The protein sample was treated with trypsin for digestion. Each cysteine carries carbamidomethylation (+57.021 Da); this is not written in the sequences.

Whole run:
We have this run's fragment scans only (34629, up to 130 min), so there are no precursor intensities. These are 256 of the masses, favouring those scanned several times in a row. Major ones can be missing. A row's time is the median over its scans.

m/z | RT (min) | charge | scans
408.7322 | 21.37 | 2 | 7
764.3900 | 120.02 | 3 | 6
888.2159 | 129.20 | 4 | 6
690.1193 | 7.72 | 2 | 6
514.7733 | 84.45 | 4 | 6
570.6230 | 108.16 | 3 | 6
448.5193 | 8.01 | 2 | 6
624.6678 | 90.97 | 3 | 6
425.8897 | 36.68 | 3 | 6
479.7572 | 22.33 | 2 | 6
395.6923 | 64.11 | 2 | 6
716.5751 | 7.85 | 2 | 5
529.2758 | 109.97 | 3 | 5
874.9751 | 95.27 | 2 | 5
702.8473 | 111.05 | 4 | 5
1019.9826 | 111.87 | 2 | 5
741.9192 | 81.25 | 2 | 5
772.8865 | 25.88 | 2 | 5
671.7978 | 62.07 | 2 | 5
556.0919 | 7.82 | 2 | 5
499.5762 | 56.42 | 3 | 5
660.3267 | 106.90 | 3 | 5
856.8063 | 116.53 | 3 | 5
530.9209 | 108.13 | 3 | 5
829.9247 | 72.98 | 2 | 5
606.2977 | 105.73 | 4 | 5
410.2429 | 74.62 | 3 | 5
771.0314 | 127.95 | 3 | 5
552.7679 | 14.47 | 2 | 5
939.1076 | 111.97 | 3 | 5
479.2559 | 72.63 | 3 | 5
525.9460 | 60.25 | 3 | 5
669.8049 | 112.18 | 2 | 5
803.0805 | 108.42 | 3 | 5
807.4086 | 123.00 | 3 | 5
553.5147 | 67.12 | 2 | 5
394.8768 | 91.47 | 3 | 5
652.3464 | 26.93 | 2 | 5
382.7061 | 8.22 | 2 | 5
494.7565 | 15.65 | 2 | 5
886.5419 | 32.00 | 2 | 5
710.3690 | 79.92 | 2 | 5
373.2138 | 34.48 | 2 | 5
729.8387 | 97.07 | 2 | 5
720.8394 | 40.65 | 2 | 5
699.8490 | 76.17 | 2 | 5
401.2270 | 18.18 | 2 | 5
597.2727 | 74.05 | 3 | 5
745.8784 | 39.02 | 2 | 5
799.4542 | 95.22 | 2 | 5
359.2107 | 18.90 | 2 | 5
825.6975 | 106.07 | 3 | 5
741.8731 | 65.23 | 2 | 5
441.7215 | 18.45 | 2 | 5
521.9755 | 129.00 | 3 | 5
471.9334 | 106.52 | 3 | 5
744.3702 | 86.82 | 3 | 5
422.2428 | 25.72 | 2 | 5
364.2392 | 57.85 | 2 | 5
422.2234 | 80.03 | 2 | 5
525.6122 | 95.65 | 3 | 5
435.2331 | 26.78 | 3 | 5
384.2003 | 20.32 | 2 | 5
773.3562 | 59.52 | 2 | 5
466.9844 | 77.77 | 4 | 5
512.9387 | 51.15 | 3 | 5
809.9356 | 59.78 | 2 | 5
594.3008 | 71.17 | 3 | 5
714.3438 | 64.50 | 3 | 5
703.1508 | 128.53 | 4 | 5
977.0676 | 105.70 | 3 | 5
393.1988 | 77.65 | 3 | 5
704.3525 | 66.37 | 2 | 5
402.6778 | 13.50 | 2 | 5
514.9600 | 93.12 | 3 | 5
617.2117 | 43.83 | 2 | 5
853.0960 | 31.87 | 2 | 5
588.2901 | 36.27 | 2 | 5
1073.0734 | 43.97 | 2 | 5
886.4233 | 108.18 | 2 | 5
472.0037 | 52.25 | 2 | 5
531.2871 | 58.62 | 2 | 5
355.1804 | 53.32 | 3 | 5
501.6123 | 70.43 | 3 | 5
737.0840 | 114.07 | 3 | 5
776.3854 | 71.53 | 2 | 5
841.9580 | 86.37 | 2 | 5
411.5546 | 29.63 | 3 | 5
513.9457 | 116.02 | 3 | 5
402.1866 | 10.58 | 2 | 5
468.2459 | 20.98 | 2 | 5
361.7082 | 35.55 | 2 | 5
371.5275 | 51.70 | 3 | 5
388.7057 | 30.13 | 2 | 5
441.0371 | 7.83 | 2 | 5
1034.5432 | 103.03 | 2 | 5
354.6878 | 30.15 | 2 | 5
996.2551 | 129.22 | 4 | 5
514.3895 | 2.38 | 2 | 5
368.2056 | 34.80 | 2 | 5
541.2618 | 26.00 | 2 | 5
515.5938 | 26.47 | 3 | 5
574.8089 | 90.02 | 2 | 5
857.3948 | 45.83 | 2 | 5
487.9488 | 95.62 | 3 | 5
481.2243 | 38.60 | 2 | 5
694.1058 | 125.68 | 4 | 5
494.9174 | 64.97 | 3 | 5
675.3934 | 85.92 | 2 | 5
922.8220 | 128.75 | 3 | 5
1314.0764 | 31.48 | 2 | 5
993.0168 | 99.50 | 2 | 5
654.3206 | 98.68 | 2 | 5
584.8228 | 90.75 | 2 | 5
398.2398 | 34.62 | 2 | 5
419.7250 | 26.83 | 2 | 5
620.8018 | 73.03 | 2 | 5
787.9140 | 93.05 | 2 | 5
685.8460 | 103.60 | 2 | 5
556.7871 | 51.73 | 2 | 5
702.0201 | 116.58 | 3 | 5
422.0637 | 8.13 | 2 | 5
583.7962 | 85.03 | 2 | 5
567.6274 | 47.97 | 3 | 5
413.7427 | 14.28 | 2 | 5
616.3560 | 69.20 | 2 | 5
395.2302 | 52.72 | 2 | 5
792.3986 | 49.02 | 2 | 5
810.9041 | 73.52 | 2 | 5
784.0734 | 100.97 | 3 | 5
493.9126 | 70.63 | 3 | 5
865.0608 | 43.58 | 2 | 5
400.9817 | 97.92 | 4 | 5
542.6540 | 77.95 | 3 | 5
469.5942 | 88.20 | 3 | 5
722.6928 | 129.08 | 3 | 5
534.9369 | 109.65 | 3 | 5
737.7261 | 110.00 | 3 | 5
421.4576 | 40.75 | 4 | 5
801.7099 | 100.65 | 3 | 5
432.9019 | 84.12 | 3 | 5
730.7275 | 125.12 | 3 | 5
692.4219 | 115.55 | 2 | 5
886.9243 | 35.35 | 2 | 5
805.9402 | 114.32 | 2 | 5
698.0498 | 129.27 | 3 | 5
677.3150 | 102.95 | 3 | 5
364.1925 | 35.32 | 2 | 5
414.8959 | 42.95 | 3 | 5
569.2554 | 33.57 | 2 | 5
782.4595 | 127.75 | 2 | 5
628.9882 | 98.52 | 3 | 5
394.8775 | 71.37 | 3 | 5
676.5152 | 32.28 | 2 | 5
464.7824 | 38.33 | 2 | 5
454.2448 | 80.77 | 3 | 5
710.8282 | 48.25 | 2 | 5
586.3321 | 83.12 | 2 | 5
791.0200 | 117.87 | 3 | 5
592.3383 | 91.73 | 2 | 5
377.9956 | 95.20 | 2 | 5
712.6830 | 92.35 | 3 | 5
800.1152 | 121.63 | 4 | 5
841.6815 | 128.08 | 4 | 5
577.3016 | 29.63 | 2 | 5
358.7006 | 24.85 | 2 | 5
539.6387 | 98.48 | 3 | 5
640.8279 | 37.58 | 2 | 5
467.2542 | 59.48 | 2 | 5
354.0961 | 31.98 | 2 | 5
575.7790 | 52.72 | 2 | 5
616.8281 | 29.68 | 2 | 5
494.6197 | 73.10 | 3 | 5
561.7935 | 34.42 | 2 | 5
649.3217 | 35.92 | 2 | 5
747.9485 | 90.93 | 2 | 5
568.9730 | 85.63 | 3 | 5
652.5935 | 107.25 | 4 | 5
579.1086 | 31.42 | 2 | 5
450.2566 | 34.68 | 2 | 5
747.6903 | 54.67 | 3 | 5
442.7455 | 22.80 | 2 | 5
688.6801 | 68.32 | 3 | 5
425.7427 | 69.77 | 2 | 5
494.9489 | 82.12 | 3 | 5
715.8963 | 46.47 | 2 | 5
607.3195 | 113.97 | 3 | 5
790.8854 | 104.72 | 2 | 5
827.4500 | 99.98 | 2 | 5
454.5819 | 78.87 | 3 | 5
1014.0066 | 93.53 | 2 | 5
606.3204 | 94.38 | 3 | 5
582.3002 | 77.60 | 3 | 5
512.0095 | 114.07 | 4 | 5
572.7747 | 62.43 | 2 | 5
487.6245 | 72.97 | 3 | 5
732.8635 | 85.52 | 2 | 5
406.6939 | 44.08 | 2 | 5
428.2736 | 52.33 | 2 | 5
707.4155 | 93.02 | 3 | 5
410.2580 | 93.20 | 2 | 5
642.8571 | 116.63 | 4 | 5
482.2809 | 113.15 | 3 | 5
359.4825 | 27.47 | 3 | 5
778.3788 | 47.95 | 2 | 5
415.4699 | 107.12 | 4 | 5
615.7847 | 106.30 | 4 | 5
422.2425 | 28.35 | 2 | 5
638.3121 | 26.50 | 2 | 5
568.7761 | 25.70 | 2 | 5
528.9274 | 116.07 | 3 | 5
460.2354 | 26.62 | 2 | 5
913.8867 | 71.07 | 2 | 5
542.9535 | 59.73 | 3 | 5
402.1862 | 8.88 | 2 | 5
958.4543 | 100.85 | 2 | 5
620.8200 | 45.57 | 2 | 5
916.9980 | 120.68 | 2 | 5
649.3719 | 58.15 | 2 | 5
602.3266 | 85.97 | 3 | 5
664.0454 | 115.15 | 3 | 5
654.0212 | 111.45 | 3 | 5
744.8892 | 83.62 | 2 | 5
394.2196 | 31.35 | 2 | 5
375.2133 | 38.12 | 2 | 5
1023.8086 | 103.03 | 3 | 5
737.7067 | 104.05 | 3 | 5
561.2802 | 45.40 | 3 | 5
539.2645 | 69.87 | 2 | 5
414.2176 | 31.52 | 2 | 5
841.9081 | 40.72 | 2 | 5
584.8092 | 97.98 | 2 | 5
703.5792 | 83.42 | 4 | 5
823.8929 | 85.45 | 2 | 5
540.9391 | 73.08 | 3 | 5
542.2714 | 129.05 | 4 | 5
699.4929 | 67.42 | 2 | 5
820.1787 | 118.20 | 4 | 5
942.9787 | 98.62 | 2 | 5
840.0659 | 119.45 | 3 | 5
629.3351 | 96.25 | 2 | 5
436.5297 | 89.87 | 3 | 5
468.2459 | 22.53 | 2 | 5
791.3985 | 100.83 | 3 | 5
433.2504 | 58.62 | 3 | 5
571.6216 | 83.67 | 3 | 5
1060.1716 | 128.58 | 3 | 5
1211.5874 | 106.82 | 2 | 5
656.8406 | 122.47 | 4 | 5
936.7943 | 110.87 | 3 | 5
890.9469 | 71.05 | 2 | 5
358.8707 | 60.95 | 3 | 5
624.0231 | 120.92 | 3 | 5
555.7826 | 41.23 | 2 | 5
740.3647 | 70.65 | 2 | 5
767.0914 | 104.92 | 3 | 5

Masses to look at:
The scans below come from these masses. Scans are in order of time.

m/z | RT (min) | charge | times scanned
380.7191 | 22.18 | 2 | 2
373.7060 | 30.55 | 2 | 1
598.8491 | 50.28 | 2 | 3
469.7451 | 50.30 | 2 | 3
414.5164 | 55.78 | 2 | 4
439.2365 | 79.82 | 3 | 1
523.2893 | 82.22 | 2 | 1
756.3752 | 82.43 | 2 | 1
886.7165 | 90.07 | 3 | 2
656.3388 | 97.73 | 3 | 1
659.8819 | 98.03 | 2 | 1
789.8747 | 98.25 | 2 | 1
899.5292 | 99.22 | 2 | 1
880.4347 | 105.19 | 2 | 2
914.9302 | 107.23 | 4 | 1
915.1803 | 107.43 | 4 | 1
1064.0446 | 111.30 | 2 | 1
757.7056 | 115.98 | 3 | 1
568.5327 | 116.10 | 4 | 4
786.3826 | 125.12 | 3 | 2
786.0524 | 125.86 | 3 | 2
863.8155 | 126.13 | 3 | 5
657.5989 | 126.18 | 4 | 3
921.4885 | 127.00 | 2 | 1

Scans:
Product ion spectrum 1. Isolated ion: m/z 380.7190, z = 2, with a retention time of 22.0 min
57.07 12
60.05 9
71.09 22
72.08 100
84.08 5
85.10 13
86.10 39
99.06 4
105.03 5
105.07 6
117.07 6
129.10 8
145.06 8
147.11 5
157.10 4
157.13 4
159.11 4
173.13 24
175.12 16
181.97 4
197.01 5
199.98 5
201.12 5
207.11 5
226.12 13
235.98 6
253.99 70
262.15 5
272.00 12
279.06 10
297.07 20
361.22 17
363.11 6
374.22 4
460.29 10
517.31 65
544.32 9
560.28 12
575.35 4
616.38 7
Fragment assignments:
y1 +R	175.12
y2 +S	262.15
y3 +V	361.22
y4 +V	460.29
y5 +G	517.31
y6 +V	616.38
b2 +GS	145.06
b3-H2O	226.12
a2	117.07
internal VG-CO	129.10
internal VG	157.10
S immonium	60.05
V immonium	72.08
ID: GSVGVVSR
ID confidence: 99%
Also possible: none

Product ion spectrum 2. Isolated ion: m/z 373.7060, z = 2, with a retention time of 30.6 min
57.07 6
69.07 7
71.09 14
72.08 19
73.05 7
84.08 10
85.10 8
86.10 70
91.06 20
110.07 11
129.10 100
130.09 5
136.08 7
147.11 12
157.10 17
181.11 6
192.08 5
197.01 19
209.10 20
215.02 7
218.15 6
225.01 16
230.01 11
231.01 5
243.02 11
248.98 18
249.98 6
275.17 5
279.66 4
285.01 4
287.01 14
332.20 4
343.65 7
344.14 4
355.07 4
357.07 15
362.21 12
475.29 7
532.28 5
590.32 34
Fragment assignments:
y1 +K	147.11
y2 +A	218.15
y3 +G	275.17
y4 +S	362.21
y5 +L	475.29
y6 +D	590.32
b2 +GV	157.10
y1-NH3	130.09
a2	129.10
V immonium	72.08
K-NH3 immonium	84.08
L/I immonium	86.10
ID: GVDLSGAK
ID confidence: 95%
Also possible: none

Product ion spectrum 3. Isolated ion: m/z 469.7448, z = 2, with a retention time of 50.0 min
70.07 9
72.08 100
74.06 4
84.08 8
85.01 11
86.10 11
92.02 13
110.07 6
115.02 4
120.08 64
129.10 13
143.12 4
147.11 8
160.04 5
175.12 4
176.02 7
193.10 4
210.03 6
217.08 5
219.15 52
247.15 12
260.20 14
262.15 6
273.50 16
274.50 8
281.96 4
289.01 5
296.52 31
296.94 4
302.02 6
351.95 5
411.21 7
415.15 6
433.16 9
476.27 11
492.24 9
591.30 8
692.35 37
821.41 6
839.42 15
Fragment assignments:
y1 +K	147.11
y2 +I	260.20
y4 +SE	476.27
y5 +D	591.30
y6 +T	692.35
y7 +F	839.42
b2 +VF	247.15
y1-H2O	129.10
y7-H2O	821.41
y7-H2O++	411.21
a2	219.15
internal TD	217.08
internal TDSE	433.16
V immonium	72.08
T immonium	74.06
K-NH3 immonium	84.08
L/I immonium	86.10
F immonium	120.08
ID: VFTDSEIK
ID confidence: 99%
Also possible: none

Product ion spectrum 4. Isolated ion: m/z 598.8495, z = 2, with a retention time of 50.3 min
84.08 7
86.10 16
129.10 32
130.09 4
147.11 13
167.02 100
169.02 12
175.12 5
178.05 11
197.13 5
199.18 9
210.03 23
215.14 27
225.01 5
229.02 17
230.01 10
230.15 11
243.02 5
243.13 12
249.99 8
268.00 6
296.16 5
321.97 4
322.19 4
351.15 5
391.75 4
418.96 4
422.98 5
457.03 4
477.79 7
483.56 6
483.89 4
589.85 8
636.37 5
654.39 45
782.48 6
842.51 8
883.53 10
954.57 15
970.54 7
Fragment assignments:
y1 +K	147.11
y6	654.39
y7 +K	782.48
y7++	391.75
y8 +T	883.53
y9 +A	954.57
y9++	477.79
b2 +EI	243.13
y1-H2O	129.10
y1-NH3	130.09
y6-H2O	636.37
b3-H2O	296.16
a2	215.14
precursor-H2O++	589.85
K-NH3 immonium	84.08
L/I immonium	86.10
ID: EIATKPPEALK
ID confidence: 99%
Also possible: none

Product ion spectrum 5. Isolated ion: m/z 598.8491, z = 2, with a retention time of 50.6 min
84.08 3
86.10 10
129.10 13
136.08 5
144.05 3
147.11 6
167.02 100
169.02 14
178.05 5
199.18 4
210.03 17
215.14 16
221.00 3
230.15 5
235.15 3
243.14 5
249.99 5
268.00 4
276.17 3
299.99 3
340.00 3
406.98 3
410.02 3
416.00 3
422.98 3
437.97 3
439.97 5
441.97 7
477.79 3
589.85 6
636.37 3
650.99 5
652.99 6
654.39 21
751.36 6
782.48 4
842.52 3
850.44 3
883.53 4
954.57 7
The same precursor as scan 4 and at about the same time. Shared peaks include scan 4's b2, y1, y6, y7, y8, y9 and y9++.
Fragment assignments:
y1 +K	147.11
y6	654.39
y7 +K	782.48
y8 +T	883.53
y9 +A	954.57
y9++	477.79
b2 +EI	243.14
y1-H2O	129.10
y6-H2O	636.37
a2	215.14
precursor-H2O++	589.85
K-NH3 immonium	84.08
L/I immonium	86.10
ID: EIATKPPEALK
ID confidence: 99%
Also possible: none

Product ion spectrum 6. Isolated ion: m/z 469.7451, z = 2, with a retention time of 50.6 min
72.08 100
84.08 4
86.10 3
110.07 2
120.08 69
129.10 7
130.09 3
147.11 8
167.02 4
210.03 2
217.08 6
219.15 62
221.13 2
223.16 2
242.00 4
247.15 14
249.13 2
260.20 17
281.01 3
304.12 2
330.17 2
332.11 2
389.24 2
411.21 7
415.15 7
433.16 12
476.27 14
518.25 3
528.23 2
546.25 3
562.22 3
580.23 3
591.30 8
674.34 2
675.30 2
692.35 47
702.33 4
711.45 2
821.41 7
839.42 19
Same precursor as scan 3. Recurring here: that scan's b2, y1, y2, y4, y5, y6 and y7.
Fragment assignments:
y1 +K	147.11
y2 +I	260.20
y3 +E	389.24
y4 +S	476.27
y5 +D	591.30
y6 +T	692.35
y7 +F	839.42
b2 +VF	247.15
y1-H2O	129.10
y1-NH3	130.09
y6-H2O	674.34
y7-H2O	821.41
y7-H2O++	411.21
a2	219.15
internal TD	217.08
internal FT-CO	221.13
internal FT	249.13
internal TDS	304.12
internal SEI	330.17
internal DSE	332.11
internal TDSE	433.16
V immonium	72.08
K-NH3 immonium	84.08
L/I immonium	86.10
F immonium	120.08
ID: VFTDSEIK
ID confidence: 99%
Also possible: none

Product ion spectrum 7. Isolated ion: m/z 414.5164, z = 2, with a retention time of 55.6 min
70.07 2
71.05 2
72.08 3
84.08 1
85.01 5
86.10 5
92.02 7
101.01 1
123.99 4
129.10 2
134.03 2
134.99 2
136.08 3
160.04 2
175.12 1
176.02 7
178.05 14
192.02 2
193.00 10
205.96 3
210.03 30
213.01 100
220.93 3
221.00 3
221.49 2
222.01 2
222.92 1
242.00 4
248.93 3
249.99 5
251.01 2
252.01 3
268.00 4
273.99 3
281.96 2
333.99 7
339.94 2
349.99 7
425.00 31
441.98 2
Fragment assignments: -
ID: no reliable match

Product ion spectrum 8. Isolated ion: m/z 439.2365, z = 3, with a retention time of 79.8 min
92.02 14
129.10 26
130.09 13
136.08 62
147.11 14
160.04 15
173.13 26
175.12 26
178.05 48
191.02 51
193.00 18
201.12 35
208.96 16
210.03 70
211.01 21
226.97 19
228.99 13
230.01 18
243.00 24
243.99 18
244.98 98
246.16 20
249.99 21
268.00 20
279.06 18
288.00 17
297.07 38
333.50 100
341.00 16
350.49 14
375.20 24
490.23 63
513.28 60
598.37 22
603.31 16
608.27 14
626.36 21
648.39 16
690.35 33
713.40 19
Fragment assignments: -
ID: no reliable match

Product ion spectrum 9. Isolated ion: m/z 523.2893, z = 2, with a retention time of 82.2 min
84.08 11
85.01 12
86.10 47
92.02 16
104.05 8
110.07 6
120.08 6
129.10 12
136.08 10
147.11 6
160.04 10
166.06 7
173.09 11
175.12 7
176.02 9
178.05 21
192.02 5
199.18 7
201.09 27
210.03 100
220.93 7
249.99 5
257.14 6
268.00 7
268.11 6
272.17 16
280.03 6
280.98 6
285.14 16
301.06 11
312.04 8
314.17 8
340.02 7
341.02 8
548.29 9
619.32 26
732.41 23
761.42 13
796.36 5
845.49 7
Fragment assignments:
y1 +R	175.12
y2 +P	272.17
y4 +FE	548.29
y5 +A	619.32
y6 +L	732.41
y7 +I	845.49
b2 +AE	201.09
b3 +I	314.17
a2	173.09
L/I immonium	86.10
F immonium	120.08
ID: AEILAFEPR
ID confidence: 99%
Also possible: none

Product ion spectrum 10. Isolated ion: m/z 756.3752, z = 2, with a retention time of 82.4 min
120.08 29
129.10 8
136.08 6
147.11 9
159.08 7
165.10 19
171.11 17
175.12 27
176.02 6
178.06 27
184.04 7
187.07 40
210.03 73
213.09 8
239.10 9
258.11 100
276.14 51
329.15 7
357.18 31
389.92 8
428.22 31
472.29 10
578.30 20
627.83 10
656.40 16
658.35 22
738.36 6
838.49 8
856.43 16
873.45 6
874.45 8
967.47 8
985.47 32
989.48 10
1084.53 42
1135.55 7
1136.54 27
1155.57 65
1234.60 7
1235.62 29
Fragment assignments:
y1 +K	147.11
y7	856.43
y8 +E	985.47
y9 +V	1084.53
y10 +A	1155.57
y10++	578.30
y11++ +V	627.83
b2 +DA	187.07
b3 +A	258.11
b4 +V	357.18
b5 +A	428.22
b12	1234.60
y1-H2O	129.10
y6-NH3	738.36
y8-H2O	967.47
a2	159.08
internal AV	171.11
Y immonium	136.08
ID: DAAVAVETAKDYMK
ID confidence: 90%
Also possible: DAAVAVETAKDFM(ox)K (confidence 10%)

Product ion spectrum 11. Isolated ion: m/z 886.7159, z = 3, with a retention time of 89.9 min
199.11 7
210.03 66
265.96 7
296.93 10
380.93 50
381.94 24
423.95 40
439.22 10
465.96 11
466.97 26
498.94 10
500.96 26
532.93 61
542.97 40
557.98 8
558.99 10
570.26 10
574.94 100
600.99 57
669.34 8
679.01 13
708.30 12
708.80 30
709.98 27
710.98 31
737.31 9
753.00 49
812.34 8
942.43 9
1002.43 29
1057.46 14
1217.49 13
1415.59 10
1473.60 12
Fragment assignments:
y3 +YEK	439.22
y4 +M	570.26
y8	942.43
y9 +D	1057.46
y10 +C	1217.49
y12 +PT	1415.59
y12++	708.30
b9	1002.43
ID: DADEKSPCVLAGPTCDSADVMYEK
ID confidence: 90%
Also possible: none

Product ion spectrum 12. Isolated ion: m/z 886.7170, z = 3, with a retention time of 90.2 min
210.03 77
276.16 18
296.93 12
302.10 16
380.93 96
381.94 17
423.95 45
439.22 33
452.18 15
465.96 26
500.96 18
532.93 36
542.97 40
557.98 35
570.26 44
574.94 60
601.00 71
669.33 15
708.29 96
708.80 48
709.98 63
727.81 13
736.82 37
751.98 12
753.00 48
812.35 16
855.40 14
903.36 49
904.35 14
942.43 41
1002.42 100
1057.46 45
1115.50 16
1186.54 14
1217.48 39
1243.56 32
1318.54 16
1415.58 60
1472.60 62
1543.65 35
Same precursor as scan 11 and at about the same time. The peaks in common include scan 11's b9, y3, y4, y8, y9, y10, y12 and y12++.
Fragment assignments:
y2 +EK	276.16
y3 +Y	439.22
y4 +M	570.26
y5 +V	669.33
y7 +AD	855.40
y8 +S	942.43
y9 +D	1057.46
y10 +C	1217.48
y11 +T	1318.54
y12 +P	1415.58
y12++	708.29
y13 +G	1472.60
y13++	736.82
y14 +A	1543.65
b3 +DAD	302.10
b8	903.36
b8++	452.18
b9 +V	1002.42
b10 +L	1115.50
b11 +A	1186.54
b12 +G	1243.56
y13-H2O++	727.81
ID: DADEKSPCVLAGPTCDSADVMYEK
ID confidence: 99%
Also possible: none

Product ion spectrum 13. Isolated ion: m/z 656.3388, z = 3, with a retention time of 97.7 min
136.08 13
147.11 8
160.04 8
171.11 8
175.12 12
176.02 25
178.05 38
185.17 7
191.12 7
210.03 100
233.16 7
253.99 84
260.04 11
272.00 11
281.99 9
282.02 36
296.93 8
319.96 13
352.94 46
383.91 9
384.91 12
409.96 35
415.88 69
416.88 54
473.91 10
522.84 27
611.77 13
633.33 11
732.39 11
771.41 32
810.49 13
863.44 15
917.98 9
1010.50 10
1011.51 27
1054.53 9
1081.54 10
Fragment assignments:
y1 +K	147.11
y6	633.33
y7 +V	732.39
y8 +M	863.44
y9 +F	1010.50
y10 +A	1081.54
y9 isotope	1011.51
ID: KVAVGSDN(deam)LAFMVDADGKK as its M+1 isotope
ID confidence: 45%
Also possible: KVAVGSDNLAFMVDADGKK as its M+2 isotope (confidence 40%)

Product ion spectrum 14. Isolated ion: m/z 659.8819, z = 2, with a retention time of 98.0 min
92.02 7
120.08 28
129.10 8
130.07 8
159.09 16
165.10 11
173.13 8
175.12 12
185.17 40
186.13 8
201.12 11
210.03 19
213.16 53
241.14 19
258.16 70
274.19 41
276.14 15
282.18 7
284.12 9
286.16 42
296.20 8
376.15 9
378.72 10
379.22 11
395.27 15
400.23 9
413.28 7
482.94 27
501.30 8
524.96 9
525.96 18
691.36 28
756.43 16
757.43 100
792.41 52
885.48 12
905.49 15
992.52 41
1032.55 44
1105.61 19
Fragment assignments:
y1 +R	175.12
y3 +PQ	400.23
y6 +GFS	691.36
y7 +T	792.41
y8 +I	905.49
y9 +S	992.52
y10 +L	1105.61
b2 +VL	213.16
b4 +LS	413.28
b4-H2O	395.27
a2	185.17
F immonium	120.08
ID: VLLSITGFSPQR as its M+1 isotope
ID confidence: 99%
Also possible: none

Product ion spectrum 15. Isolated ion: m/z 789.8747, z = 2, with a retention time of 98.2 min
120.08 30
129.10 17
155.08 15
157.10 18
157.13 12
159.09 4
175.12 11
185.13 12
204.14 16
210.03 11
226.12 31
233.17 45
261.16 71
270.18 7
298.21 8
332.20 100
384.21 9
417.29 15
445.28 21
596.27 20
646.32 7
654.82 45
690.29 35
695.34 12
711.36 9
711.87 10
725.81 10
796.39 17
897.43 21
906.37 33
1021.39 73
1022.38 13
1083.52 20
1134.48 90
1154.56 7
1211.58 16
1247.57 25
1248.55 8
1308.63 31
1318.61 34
Fragment assignments:
y1 +R	175.12
y5	690.29
y7 +DT	906.37
y8 +D	1021.39
y9 +I	1134.48
y10 +I	1247.57
y11 +A	1318.61
b2 +FL	261.16
b3 +A	332.20
b4 +I	445.28
a2	233.17
a4	417.29
internal LA-CO	157.13
internal LA	185.13
internal LAI	298.21
F immonium	120.08
ID: FLAIIDDTPECER
ID confidence: 99%
Also possible: none
Likely co-fragmented peptide: GVLPGAWTTVNYDGK (2+), giving b2 157.10, y2 204.14, b3 270.18, y5 596.27, y6 695.34, y7 796.39, y8 897.43, y9 1083.52, y10 1154.56, y12 1308.63

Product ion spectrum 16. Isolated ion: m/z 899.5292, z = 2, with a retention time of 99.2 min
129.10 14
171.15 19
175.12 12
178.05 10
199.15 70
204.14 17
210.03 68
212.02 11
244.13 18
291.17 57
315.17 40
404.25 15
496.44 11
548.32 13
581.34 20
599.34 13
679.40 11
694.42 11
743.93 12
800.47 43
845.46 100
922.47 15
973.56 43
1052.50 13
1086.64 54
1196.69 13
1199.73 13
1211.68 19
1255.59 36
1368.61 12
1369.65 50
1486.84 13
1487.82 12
Fragment assignments:
y2 +GK	204.14
y3 +S	291.17
y4 +I	404.25
y8	845.46
y9 +K	973.56
y10 +L	1086.64
y11 +I	1199.73
y13++ +GT	679.40
y14 +E	1486.84
y14++	743.93
y15++ +L	800.47
b2 +VV	199.15
b6	599.34
y1-H2O	129.10
b6-H2O	581.34
b7-H2O	694.42
a2	171.15
ID: VVLEGTILKPNMVISGK
ID confidence: 75%
Also possible: VVLEGTILKPNMVLSGK (confidence 20%)

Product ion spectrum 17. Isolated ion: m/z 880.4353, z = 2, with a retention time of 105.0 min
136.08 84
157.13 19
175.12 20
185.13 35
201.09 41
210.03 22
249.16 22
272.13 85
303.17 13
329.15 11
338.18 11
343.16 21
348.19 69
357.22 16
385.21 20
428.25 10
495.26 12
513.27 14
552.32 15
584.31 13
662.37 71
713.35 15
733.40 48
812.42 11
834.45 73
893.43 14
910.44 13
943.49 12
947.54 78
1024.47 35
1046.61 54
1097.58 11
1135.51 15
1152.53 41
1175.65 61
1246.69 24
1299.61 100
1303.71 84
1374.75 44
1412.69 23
Fragment assignments:
y1 +R	175.12
y2 +Y	338.18
y4 +TL	552.32
y7 +NED	910.44
y8 +N	1024.47
y9 +Q	1152.53
y10 +F	1299.61
y11 +I	1412.69
b2 +AL	185.13
b3 +Y	348.19
y9-NH3	1135.51
a2	157.13
Y immonium	136.08
ID: ALYIFQNNEDTLYR
ID confidence: 99%
Also possible: none
Likely co-fragmented peptide: AEALAGAEVLTAPAAFTR (2+), giving b2 201.09, b3 272.13, b4 385.21, b6 513.27, b7 584.31, y6 662.37, b8 713.35, y7 733.40, b9 812.42, y8 834.45, y9 947.54, y10 1046.61, b12 1097.58, y11 1175.65, y12 1246.69, y13 1303.71, y14 1374.75

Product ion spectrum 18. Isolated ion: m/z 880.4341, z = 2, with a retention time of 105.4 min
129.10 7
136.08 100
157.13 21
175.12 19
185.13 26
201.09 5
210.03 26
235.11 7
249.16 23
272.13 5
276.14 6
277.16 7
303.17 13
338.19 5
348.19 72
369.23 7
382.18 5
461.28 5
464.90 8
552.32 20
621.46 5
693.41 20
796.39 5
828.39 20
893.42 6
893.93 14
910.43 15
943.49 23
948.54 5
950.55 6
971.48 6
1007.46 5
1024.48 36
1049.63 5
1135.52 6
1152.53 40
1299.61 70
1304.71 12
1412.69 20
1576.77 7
The same precursor as scan 17 and at about the same time. The peaks in common include scan 17's y1, y2, y4, y7, y8, y9, y10 and y11.
Fragment assignments:
y1 +R	175.12
y2 +Y	338.19
y4 +TL	552.32
y6 +ED	796.39
y7 +N	910.43
y8 +N	1024.48
y9 +Q	1152.53
y10 +F	1299.61
y11 +I	1412.69
b2 +AL	185.13
b3 +Y	348.19
b4 +I	461.28
y8-NH3	1007.46
y9-NH3	1135.52
a2	157.13
internal LY-CO	249.16
internal FQ	276.14
internal LY	277.16
Y immonium	136.08
ID: ALYIFQNNEDTLYR
ID confidence: 99%
Also possible: none

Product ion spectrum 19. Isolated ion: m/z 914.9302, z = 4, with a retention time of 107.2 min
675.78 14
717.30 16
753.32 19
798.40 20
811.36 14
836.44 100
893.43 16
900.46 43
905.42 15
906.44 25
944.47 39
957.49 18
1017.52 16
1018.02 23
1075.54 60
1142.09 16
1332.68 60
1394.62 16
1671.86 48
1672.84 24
Fragment assignments:
y8	905.42
y10 +GL	1075.54
y13 +GTV	1332.68
y16 +PEI	1671.86
y16++	836.44
y17++ +Q	900.46
y19++ +FS	1017.52
b12++	675.78
b15++ +TAV	811.36
b13-H2O++	717.30
y19++ isotope	1018.02
ID: NNPTEPDHDCVATAVFSQPEIGTVGLSEDEAAKR as its M+2 isotope
ID confidence: 55%
Also possible: something unlisted (confidence 45%)

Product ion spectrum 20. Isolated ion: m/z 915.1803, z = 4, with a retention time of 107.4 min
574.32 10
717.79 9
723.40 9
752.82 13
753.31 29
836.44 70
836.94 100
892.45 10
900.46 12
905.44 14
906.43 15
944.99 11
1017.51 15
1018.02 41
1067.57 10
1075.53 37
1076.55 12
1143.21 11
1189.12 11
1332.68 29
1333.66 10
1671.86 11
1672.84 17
Fragment assignments:
y5	574.32
y8 +SED	905.44
y10 +GL	1075.53
y13 +GTV	1332.68
y14++ +I	723.40
y16 +PE	1671.86
y16++	836.44
y17++ +Q	900.46
y19++ +FS	1017.51
b13-NH3++	717.79
b14-H2O++	752.82
b14-NH3++	753.31
y16++ isotope	836.94
y19++ isotope	1018.02
y16 isotope	1672.84
ID: NNPTEPDHDCVATAVFSQPEIGTVGLSEDEAAKR as its M+3 isotope
ID confidence: 35%
Also possible: NN(deam)PTEPDHDCVATAVFSQPEIGTVGLSEDEAAKR as its M+2 isotope (confidence 10%); N(deam)NPTEPDHDCVATAVFSQPEIGTVGLSEDEAAKR as its M+2 isotope (confidence 10%); something unlisted (confidence 45%)

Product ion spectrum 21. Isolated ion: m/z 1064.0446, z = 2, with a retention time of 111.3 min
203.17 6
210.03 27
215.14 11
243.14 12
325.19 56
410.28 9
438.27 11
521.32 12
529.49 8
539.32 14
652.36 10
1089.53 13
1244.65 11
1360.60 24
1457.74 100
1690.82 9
Fragment assignments:
y10	1089.53
y14	1457.74
b3 +PIN	325.19
b4 +I	438.27
b5 +T	539.32
b6-H2O	652.36
a4	410.28
internal IT	215.14
ID: PINITMPALSPTMEEGNLAK
ID confidence: 90%
Also possible: none

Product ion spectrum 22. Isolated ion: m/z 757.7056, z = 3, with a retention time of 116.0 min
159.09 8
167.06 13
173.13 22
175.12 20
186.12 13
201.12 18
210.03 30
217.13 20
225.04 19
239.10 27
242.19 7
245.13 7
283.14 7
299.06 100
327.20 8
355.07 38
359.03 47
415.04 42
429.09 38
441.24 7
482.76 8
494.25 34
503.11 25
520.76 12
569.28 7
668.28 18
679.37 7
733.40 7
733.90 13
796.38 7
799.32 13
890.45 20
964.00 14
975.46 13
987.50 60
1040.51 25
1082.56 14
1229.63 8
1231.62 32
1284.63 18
Fragment assignments:
y9	890.45
y10 +P	987.50
y10++	494.25
y12 +PF	1231.62
b2 +LK	242.19
b7	796.38
b9 +LM	1040.51
b9++	520.76
b10++ +P	569.28
b11 +F	1284.63
internal PNA	283.14
ID: LKAGECHLMPFPNAADVAAMK
ID confidence: 90%
Also possible: none

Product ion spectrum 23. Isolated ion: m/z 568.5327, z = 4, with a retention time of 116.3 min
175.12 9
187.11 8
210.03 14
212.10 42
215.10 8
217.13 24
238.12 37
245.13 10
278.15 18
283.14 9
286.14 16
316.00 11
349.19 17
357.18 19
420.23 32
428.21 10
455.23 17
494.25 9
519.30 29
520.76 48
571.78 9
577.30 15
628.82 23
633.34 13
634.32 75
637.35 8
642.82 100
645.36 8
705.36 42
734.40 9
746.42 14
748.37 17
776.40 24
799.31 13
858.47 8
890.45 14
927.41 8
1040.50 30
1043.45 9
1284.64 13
The same neutral mass as scan 22, in a different charge state and at about the same time. Shared peaks include scan 22's b9, b9++, b11, y9 and y10++.
Fragment assignments:
y2 +MK	278.15
y3 +A	349.19
y4 +A	420.23
y5 +V	519.30
y6 +D	634.32
y7 +A	705.36
y8 +A	776.40
y9 +N	890.45
y10++ +P	494.25
b8++	455.23
b9 +M	1040.50
b9++	520.76
b11 +PF	1284.64
b11++	642.82
b13++ +PN	748.37
internal DV-CO	187.11
internal PN	212.10
internal DV	215.10
internal PF-CO	217.13
internal PF	245.13
internal PNA	283.14
internal ADV	286.14
internal AADV	357.18
ID: LKAGECHLMPFPNAADVAAMK
ID confidence: 99%
Also possible: none

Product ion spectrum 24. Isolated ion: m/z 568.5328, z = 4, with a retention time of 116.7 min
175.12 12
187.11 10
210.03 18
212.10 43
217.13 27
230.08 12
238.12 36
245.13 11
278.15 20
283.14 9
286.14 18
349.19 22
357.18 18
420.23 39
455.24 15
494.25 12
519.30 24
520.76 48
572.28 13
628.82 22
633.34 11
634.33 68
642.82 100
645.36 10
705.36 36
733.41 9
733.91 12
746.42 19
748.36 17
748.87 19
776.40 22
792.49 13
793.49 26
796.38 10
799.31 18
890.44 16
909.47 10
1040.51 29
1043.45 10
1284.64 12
The same precursor as scan 23 and at about the same time. Recurring here: scan 23's y3, y4, y5, y6, y7, y8, y9 and y10++.
Fragment assignments:
y2 +MK	278.15
y3 +A	349.19
y4 +A	420.23
y5 +V	519.30
y6 +D	634.33
y7 +A	705.36
y8 +A	776.40
y9 +N	890.44
y10++ +P	494.25
b7	796.38
b8 +L	909.47
b8++	455.24
b9 +M	1040.51
b9++	520.76
b11 +PF	1284.64
b11++	642.82
b13++ +PN	748.36
internal PN	212.10
internal PF-CO	217.13
internal PF	245.13
internal PNA	283.14
internal ADV	286.14
internal AADV	357.18
b13++ isotope	748.87
ID: LKAGECHLMPFPNAADVAAMK
ID confidence: 99%
Also possible: none

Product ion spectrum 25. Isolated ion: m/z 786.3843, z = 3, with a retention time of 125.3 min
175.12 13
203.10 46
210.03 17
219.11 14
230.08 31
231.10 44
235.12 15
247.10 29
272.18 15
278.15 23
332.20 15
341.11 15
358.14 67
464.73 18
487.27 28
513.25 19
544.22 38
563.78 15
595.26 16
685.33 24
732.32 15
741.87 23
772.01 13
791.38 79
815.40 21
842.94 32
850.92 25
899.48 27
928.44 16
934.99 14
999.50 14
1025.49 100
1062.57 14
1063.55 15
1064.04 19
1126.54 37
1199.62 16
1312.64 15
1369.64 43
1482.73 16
Fragment assignments:
y4	487.27
y9	1062.57
y10 +H	1199.62
y15++	842.94
y16++ +L	899.48
y17++ +A	934.99
y18++ +E	999.50
y19++ +E	1064.04
b2 +TE	231.10
a2	203.10
ID: TEEEALDAAVQ(deam)HYLALDGPWK
ID confidence: 80%
Also possible: something unlisted (confidence 20%)

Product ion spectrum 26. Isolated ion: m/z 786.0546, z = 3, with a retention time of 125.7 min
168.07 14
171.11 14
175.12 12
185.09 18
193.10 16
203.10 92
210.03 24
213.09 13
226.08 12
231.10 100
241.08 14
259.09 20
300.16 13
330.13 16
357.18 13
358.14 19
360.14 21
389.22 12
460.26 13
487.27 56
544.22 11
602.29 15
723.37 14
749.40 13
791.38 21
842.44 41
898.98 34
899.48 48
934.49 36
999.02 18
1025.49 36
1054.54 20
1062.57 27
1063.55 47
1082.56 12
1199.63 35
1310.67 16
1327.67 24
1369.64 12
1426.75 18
Fragment assignments:
y4	487.27
y5 +D	602.29
y8 +LAL	899.48
y9 +Y	1062.57
y10 +H	1199.63
y11 +Q	1327.67
y12 +V	1426.75
y13++ +A	749.40
y15++ +DA	842.44
y16++ +L	898.98
y17++ +A	934.49
y18++ +E	999.02
y19++ +E	1063.55
b2 +TE	231.10
b3 +E	360.14
y11-NH3	1310.67
y19-H2O++	1054.54
b2-H2O	213.09
a2	203.10
internal AV	171.11
internal EE-H2O	241.08
internal EE	259.09
internal ALD	300.16
internal EEA	330.13
internal DAAV	357.18
ID: TEEEALDAAVQHYLALDGPWK
ID confidence: 99%
Also possible: none

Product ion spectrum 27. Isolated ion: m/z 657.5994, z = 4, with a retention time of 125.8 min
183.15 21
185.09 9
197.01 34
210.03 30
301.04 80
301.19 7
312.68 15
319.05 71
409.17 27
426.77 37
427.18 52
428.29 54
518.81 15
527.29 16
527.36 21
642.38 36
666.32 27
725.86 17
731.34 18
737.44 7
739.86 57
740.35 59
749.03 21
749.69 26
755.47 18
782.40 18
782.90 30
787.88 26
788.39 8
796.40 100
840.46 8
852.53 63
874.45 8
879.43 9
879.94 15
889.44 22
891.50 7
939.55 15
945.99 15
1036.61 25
Fragment assignments:
y4	428.29
y5 +V	527.36
y6 +D	642.38
y7 +L	755.47
y8 +P	852.53
y8++	426.77
y9 +S	939.55
y10 +P	1036.61
y10++	518.81
y17++	889.44
y18++ +L	945.99
b5	527.29
b6++ +P	312.68
b7 +L	737.44
b13++	666.32
b14++ +F	739.86
b15++ +L	796.40
b14-NH3++	731.34
b15-NH3++	787.88
b17-H2O++	879.43
internal PS	185.09
b14++ isotope	740.35
ID: NKGVQPLLDGVGDFLPSPLDVPAIK + a calcium ion in place of two protons (+37.947 Da) (site open)
ID confidence: 90%
Also possible: none

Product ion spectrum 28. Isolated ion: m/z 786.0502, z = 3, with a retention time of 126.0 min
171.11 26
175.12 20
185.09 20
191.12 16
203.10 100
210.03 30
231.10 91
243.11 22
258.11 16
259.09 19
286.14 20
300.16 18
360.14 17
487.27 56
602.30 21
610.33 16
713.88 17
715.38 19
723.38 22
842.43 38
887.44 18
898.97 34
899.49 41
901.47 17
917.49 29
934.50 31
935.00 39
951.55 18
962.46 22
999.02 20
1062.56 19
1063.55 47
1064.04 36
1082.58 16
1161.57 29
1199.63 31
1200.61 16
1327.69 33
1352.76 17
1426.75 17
The same precursor as scan 26 and at about the same time. Recurring here: that scan's y10, y11, y12, y15++, y16++, y17++, y18++ and y19++.
Fragment assignments:
y4	487.27
y5 +D	602.30
y6 +L	715.38
y9 +YLA	1062.56
y10 +H	1199.63
y11 +Q	1327.69
y12 +V	1426.75
y12++	713.88
y15++ +DAA	842.43
y16++ +L	898.97
y17++ +A	934.50
y18++ +E	999.02
y19++ +E	1063.55
b2 +TE	231.10
b3 +E	360.14
a2	203.10
internal AV	171.11
internal DAA	258.11
internal EE	259.09
internal LDG	286.14
internal ALD	300.16
y17++ isotope	935.00
ID: TEEEALDAAVQHYLALDGPWK
ID confidence: 99%
Also possible: none

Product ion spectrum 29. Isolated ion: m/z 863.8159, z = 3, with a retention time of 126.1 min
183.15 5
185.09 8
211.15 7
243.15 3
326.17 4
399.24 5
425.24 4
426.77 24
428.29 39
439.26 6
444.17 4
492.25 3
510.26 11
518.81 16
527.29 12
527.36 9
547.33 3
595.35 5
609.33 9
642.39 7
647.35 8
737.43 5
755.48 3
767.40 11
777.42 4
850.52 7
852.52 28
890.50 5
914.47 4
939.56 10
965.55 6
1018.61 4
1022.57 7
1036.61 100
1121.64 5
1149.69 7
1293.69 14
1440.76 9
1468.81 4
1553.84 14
Compared with scan 27, the neutral mass is about 37.94 Da lighter. Recurring here: scan 27's y5, y6, y7, y8, y8++, y9, y10 and y10++. Moved by the same mass, divided by the ion's charge: scan 27's b13++ to 647.35, b15++ to 777.42.
Fragment assignments:
y4	428.29
y5 +V	527.36
y6 +D	642.39
y7 +L	755.48
y8 +P	852.52
y8++	426.77
y9 +S	939.56
y10 +P	1036.61
y10++	518.81
y11 +L	1149.69
y14 +GDF	1468.81
b2 +NK	243.15
b4 +GV	399.24
b5 +Q	527.29
b7 +PL	737.43
b8 +L	850.52
b9 +D	965.55
b10 +G	1022.57
b11 +V	1121.64
b13 +GD	1293.69
b13++	647.35
b14 +F	1440.76
b15 +L	1553.84
b15++	777.42
y10-H2O	1018.61
internal PL-CO	183.15
internal PS	185.09
internal PL	211.15
internal PLD	326.17
internal PLDV	425.24
internal PLLD	439.26
internal PSPLD	510.26
internal PLLDGV	595.35
internal PSPLDV	609.33
ID: NKGVQPLLDGVGDFLPSPLDVPAIK
ID confidence: 99%
Also possible: none

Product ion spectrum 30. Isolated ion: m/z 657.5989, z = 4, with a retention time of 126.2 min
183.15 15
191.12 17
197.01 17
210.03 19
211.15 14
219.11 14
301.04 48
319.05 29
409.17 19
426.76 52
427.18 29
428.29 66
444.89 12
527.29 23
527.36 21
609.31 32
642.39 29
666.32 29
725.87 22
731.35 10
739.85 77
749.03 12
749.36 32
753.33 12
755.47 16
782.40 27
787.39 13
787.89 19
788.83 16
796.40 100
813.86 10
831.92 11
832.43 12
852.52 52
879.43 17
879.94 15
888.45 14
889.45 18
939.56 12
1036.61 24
Same precursor as scan 27 and at about the same time. The peaks in common include scan 27's y4, y6, y7, y8, y8++, y9, y10 and y17++.
Fragment assignments:
y4	428.29
y6 +DV	642.39
y7 +L	755.47
y8 +P	852.52
y8++	426.76
y9 +S	939.56
y10 +P	1036.61
y17++	889.45
b5	527.29
b13++	666.32
b14++ +F	739.85
b15++ +L	796.40
b17++ +PS	888.45
b4-H2O++	191.12
b15-H2O++	787.39
b15-NH3++	787.89
internal PL-CO	183.15
internal PL	211.15
ID: NKGVQPLLDGVGDFLPSPLDVPAIK with a calcium ion in place of two protons (+37.947 Da); the site is not settled
ID confidence: 90%
Also possible: none

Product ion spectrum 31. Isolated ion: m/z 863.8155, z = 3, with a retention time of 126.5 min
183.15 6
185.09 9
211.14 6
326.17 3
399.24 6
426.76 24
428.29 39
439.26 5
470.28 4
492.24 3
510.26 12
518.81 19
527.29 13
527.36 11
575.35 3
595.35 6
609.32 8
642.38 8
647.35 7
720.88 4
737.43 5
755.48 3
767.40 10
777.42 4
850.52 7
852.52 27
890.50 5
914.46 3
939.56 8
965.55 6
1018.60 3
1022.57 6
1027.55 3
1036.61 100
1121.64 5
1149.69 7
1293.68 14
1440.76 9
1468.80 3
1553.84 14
The same precursor as scan 29 and at about the same time. Recurring here: that scan's y6, y8, y8++, y9, y10, y10++, y11 and y14.
Fragment assignments:
y4	428.29
y5 +V	527.36
y6 +D	642.38
y8 +PL	852.52
y8++	426.76
y9 +S	939.56
y9++	470.28
y10 +P	1036.61
y10++	518.81
y11 +L	1149.69
y11++	575.35
y14 +GDF	1468.80
b4	399.24
b5 +Q	527.29
b7 +PL	737.43
b8 +L	850.52
b9 +D	965.55
b10 +G	1022.57
b11 +V	1121.64
b13 +GD	1293.68
b13++	647.35
b14 +F	1440.76
b14++	720.88
b15 +L	1553.84
b15++	777.42
y10-H2O	1018.60
internal PL-CO	183.15
internal PS	185.09
internal PL	211.14
internal PLD	326.17
internal PLLD	439.26
internal PSPLD	510.26
internal PLLDGV	595.35
internal PSPLDV	609.32
ID: NKGVQPLLDGVGDFLPSPLDVPAIK
ID confidence: 99%
Also possible: none

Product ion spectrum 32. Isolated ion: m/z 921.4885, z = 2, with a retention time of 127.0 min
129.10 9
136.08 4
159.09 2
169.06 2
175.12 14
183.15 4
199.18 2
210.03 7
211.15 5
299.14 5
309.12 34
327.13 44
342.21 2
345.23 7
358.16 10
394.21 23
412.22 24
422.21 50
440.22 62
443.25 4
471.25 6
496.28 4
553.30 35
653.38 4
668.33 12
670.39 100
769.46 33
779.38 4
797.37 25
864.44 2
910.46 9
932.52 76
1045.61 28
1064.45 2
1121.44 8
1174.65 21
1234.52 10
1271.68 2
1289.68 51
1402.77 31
Fragment assignments: -
ID: not identified

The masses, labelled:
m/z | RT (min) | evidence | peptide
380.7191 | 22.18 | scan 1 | GSVGVVSR
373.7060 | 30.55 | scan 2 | GVDLSGAK
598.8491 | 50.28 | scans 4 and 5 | EIATKPPEALK
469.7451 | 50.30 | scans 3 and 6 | VFTDSEIK
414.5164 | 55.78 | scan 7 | unassigned
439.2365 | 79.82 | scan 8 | unassigned
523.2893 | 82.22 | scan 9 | AEILAFEPR
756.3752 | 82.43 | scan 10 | DAAVAVETAKDYMK
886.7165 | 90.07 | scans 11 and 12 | DADEKSPCVLAGPTCDSADVMYEK
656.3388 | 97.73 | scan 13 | KVAVGSDN(deam)LAFMVDADGKK as its M+1 isotope (uncertain)
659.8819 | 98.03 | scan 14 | VLLSITGFSPQR as its M+1 isotope
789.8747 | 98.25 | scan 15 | FLAIIDDTPECER
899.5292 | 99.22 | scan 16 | VVLEGTILKPNMVISGK (I or L uncertain)
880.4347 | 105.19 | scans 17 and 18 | ALYIFQNNEDTLYR
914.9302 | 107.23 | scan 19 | NNPTEPDHDCVATAVFSQPEIGTVGLSEDEAAKR as its M+2 isotope (uncertain)
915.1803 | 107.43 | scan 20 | NNPTEPDHDCVATAVFSQPEIGTVGLSEDEAAKR as its M+3 isotope (only a guess)
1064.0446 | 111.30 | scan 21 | PINITMPALSPTMEEGNLAK
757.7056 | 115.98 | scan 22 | LKAGECHLMPFPNAADVAAMK
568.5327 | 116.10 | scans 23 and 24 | LKAGECHLMPFPNAADVAAMK
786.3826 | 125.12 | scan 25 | TEEEALDAAVQ(deam)HYLALDGPWK (uncertain)
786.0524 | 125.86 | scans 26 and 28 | TEEEALDAAVQHYLALDGPWK
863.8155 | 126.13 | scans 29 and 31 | NKGVQPLLDGVGDFLPSPLDVPAIK
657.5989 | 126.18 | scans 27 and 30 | NKGVQPLLDGVGDFLPSPLDVPAIK with a calcium ion in place of two protons (+37.947 Da); the site is not settled
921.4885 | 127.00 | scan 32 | unassigned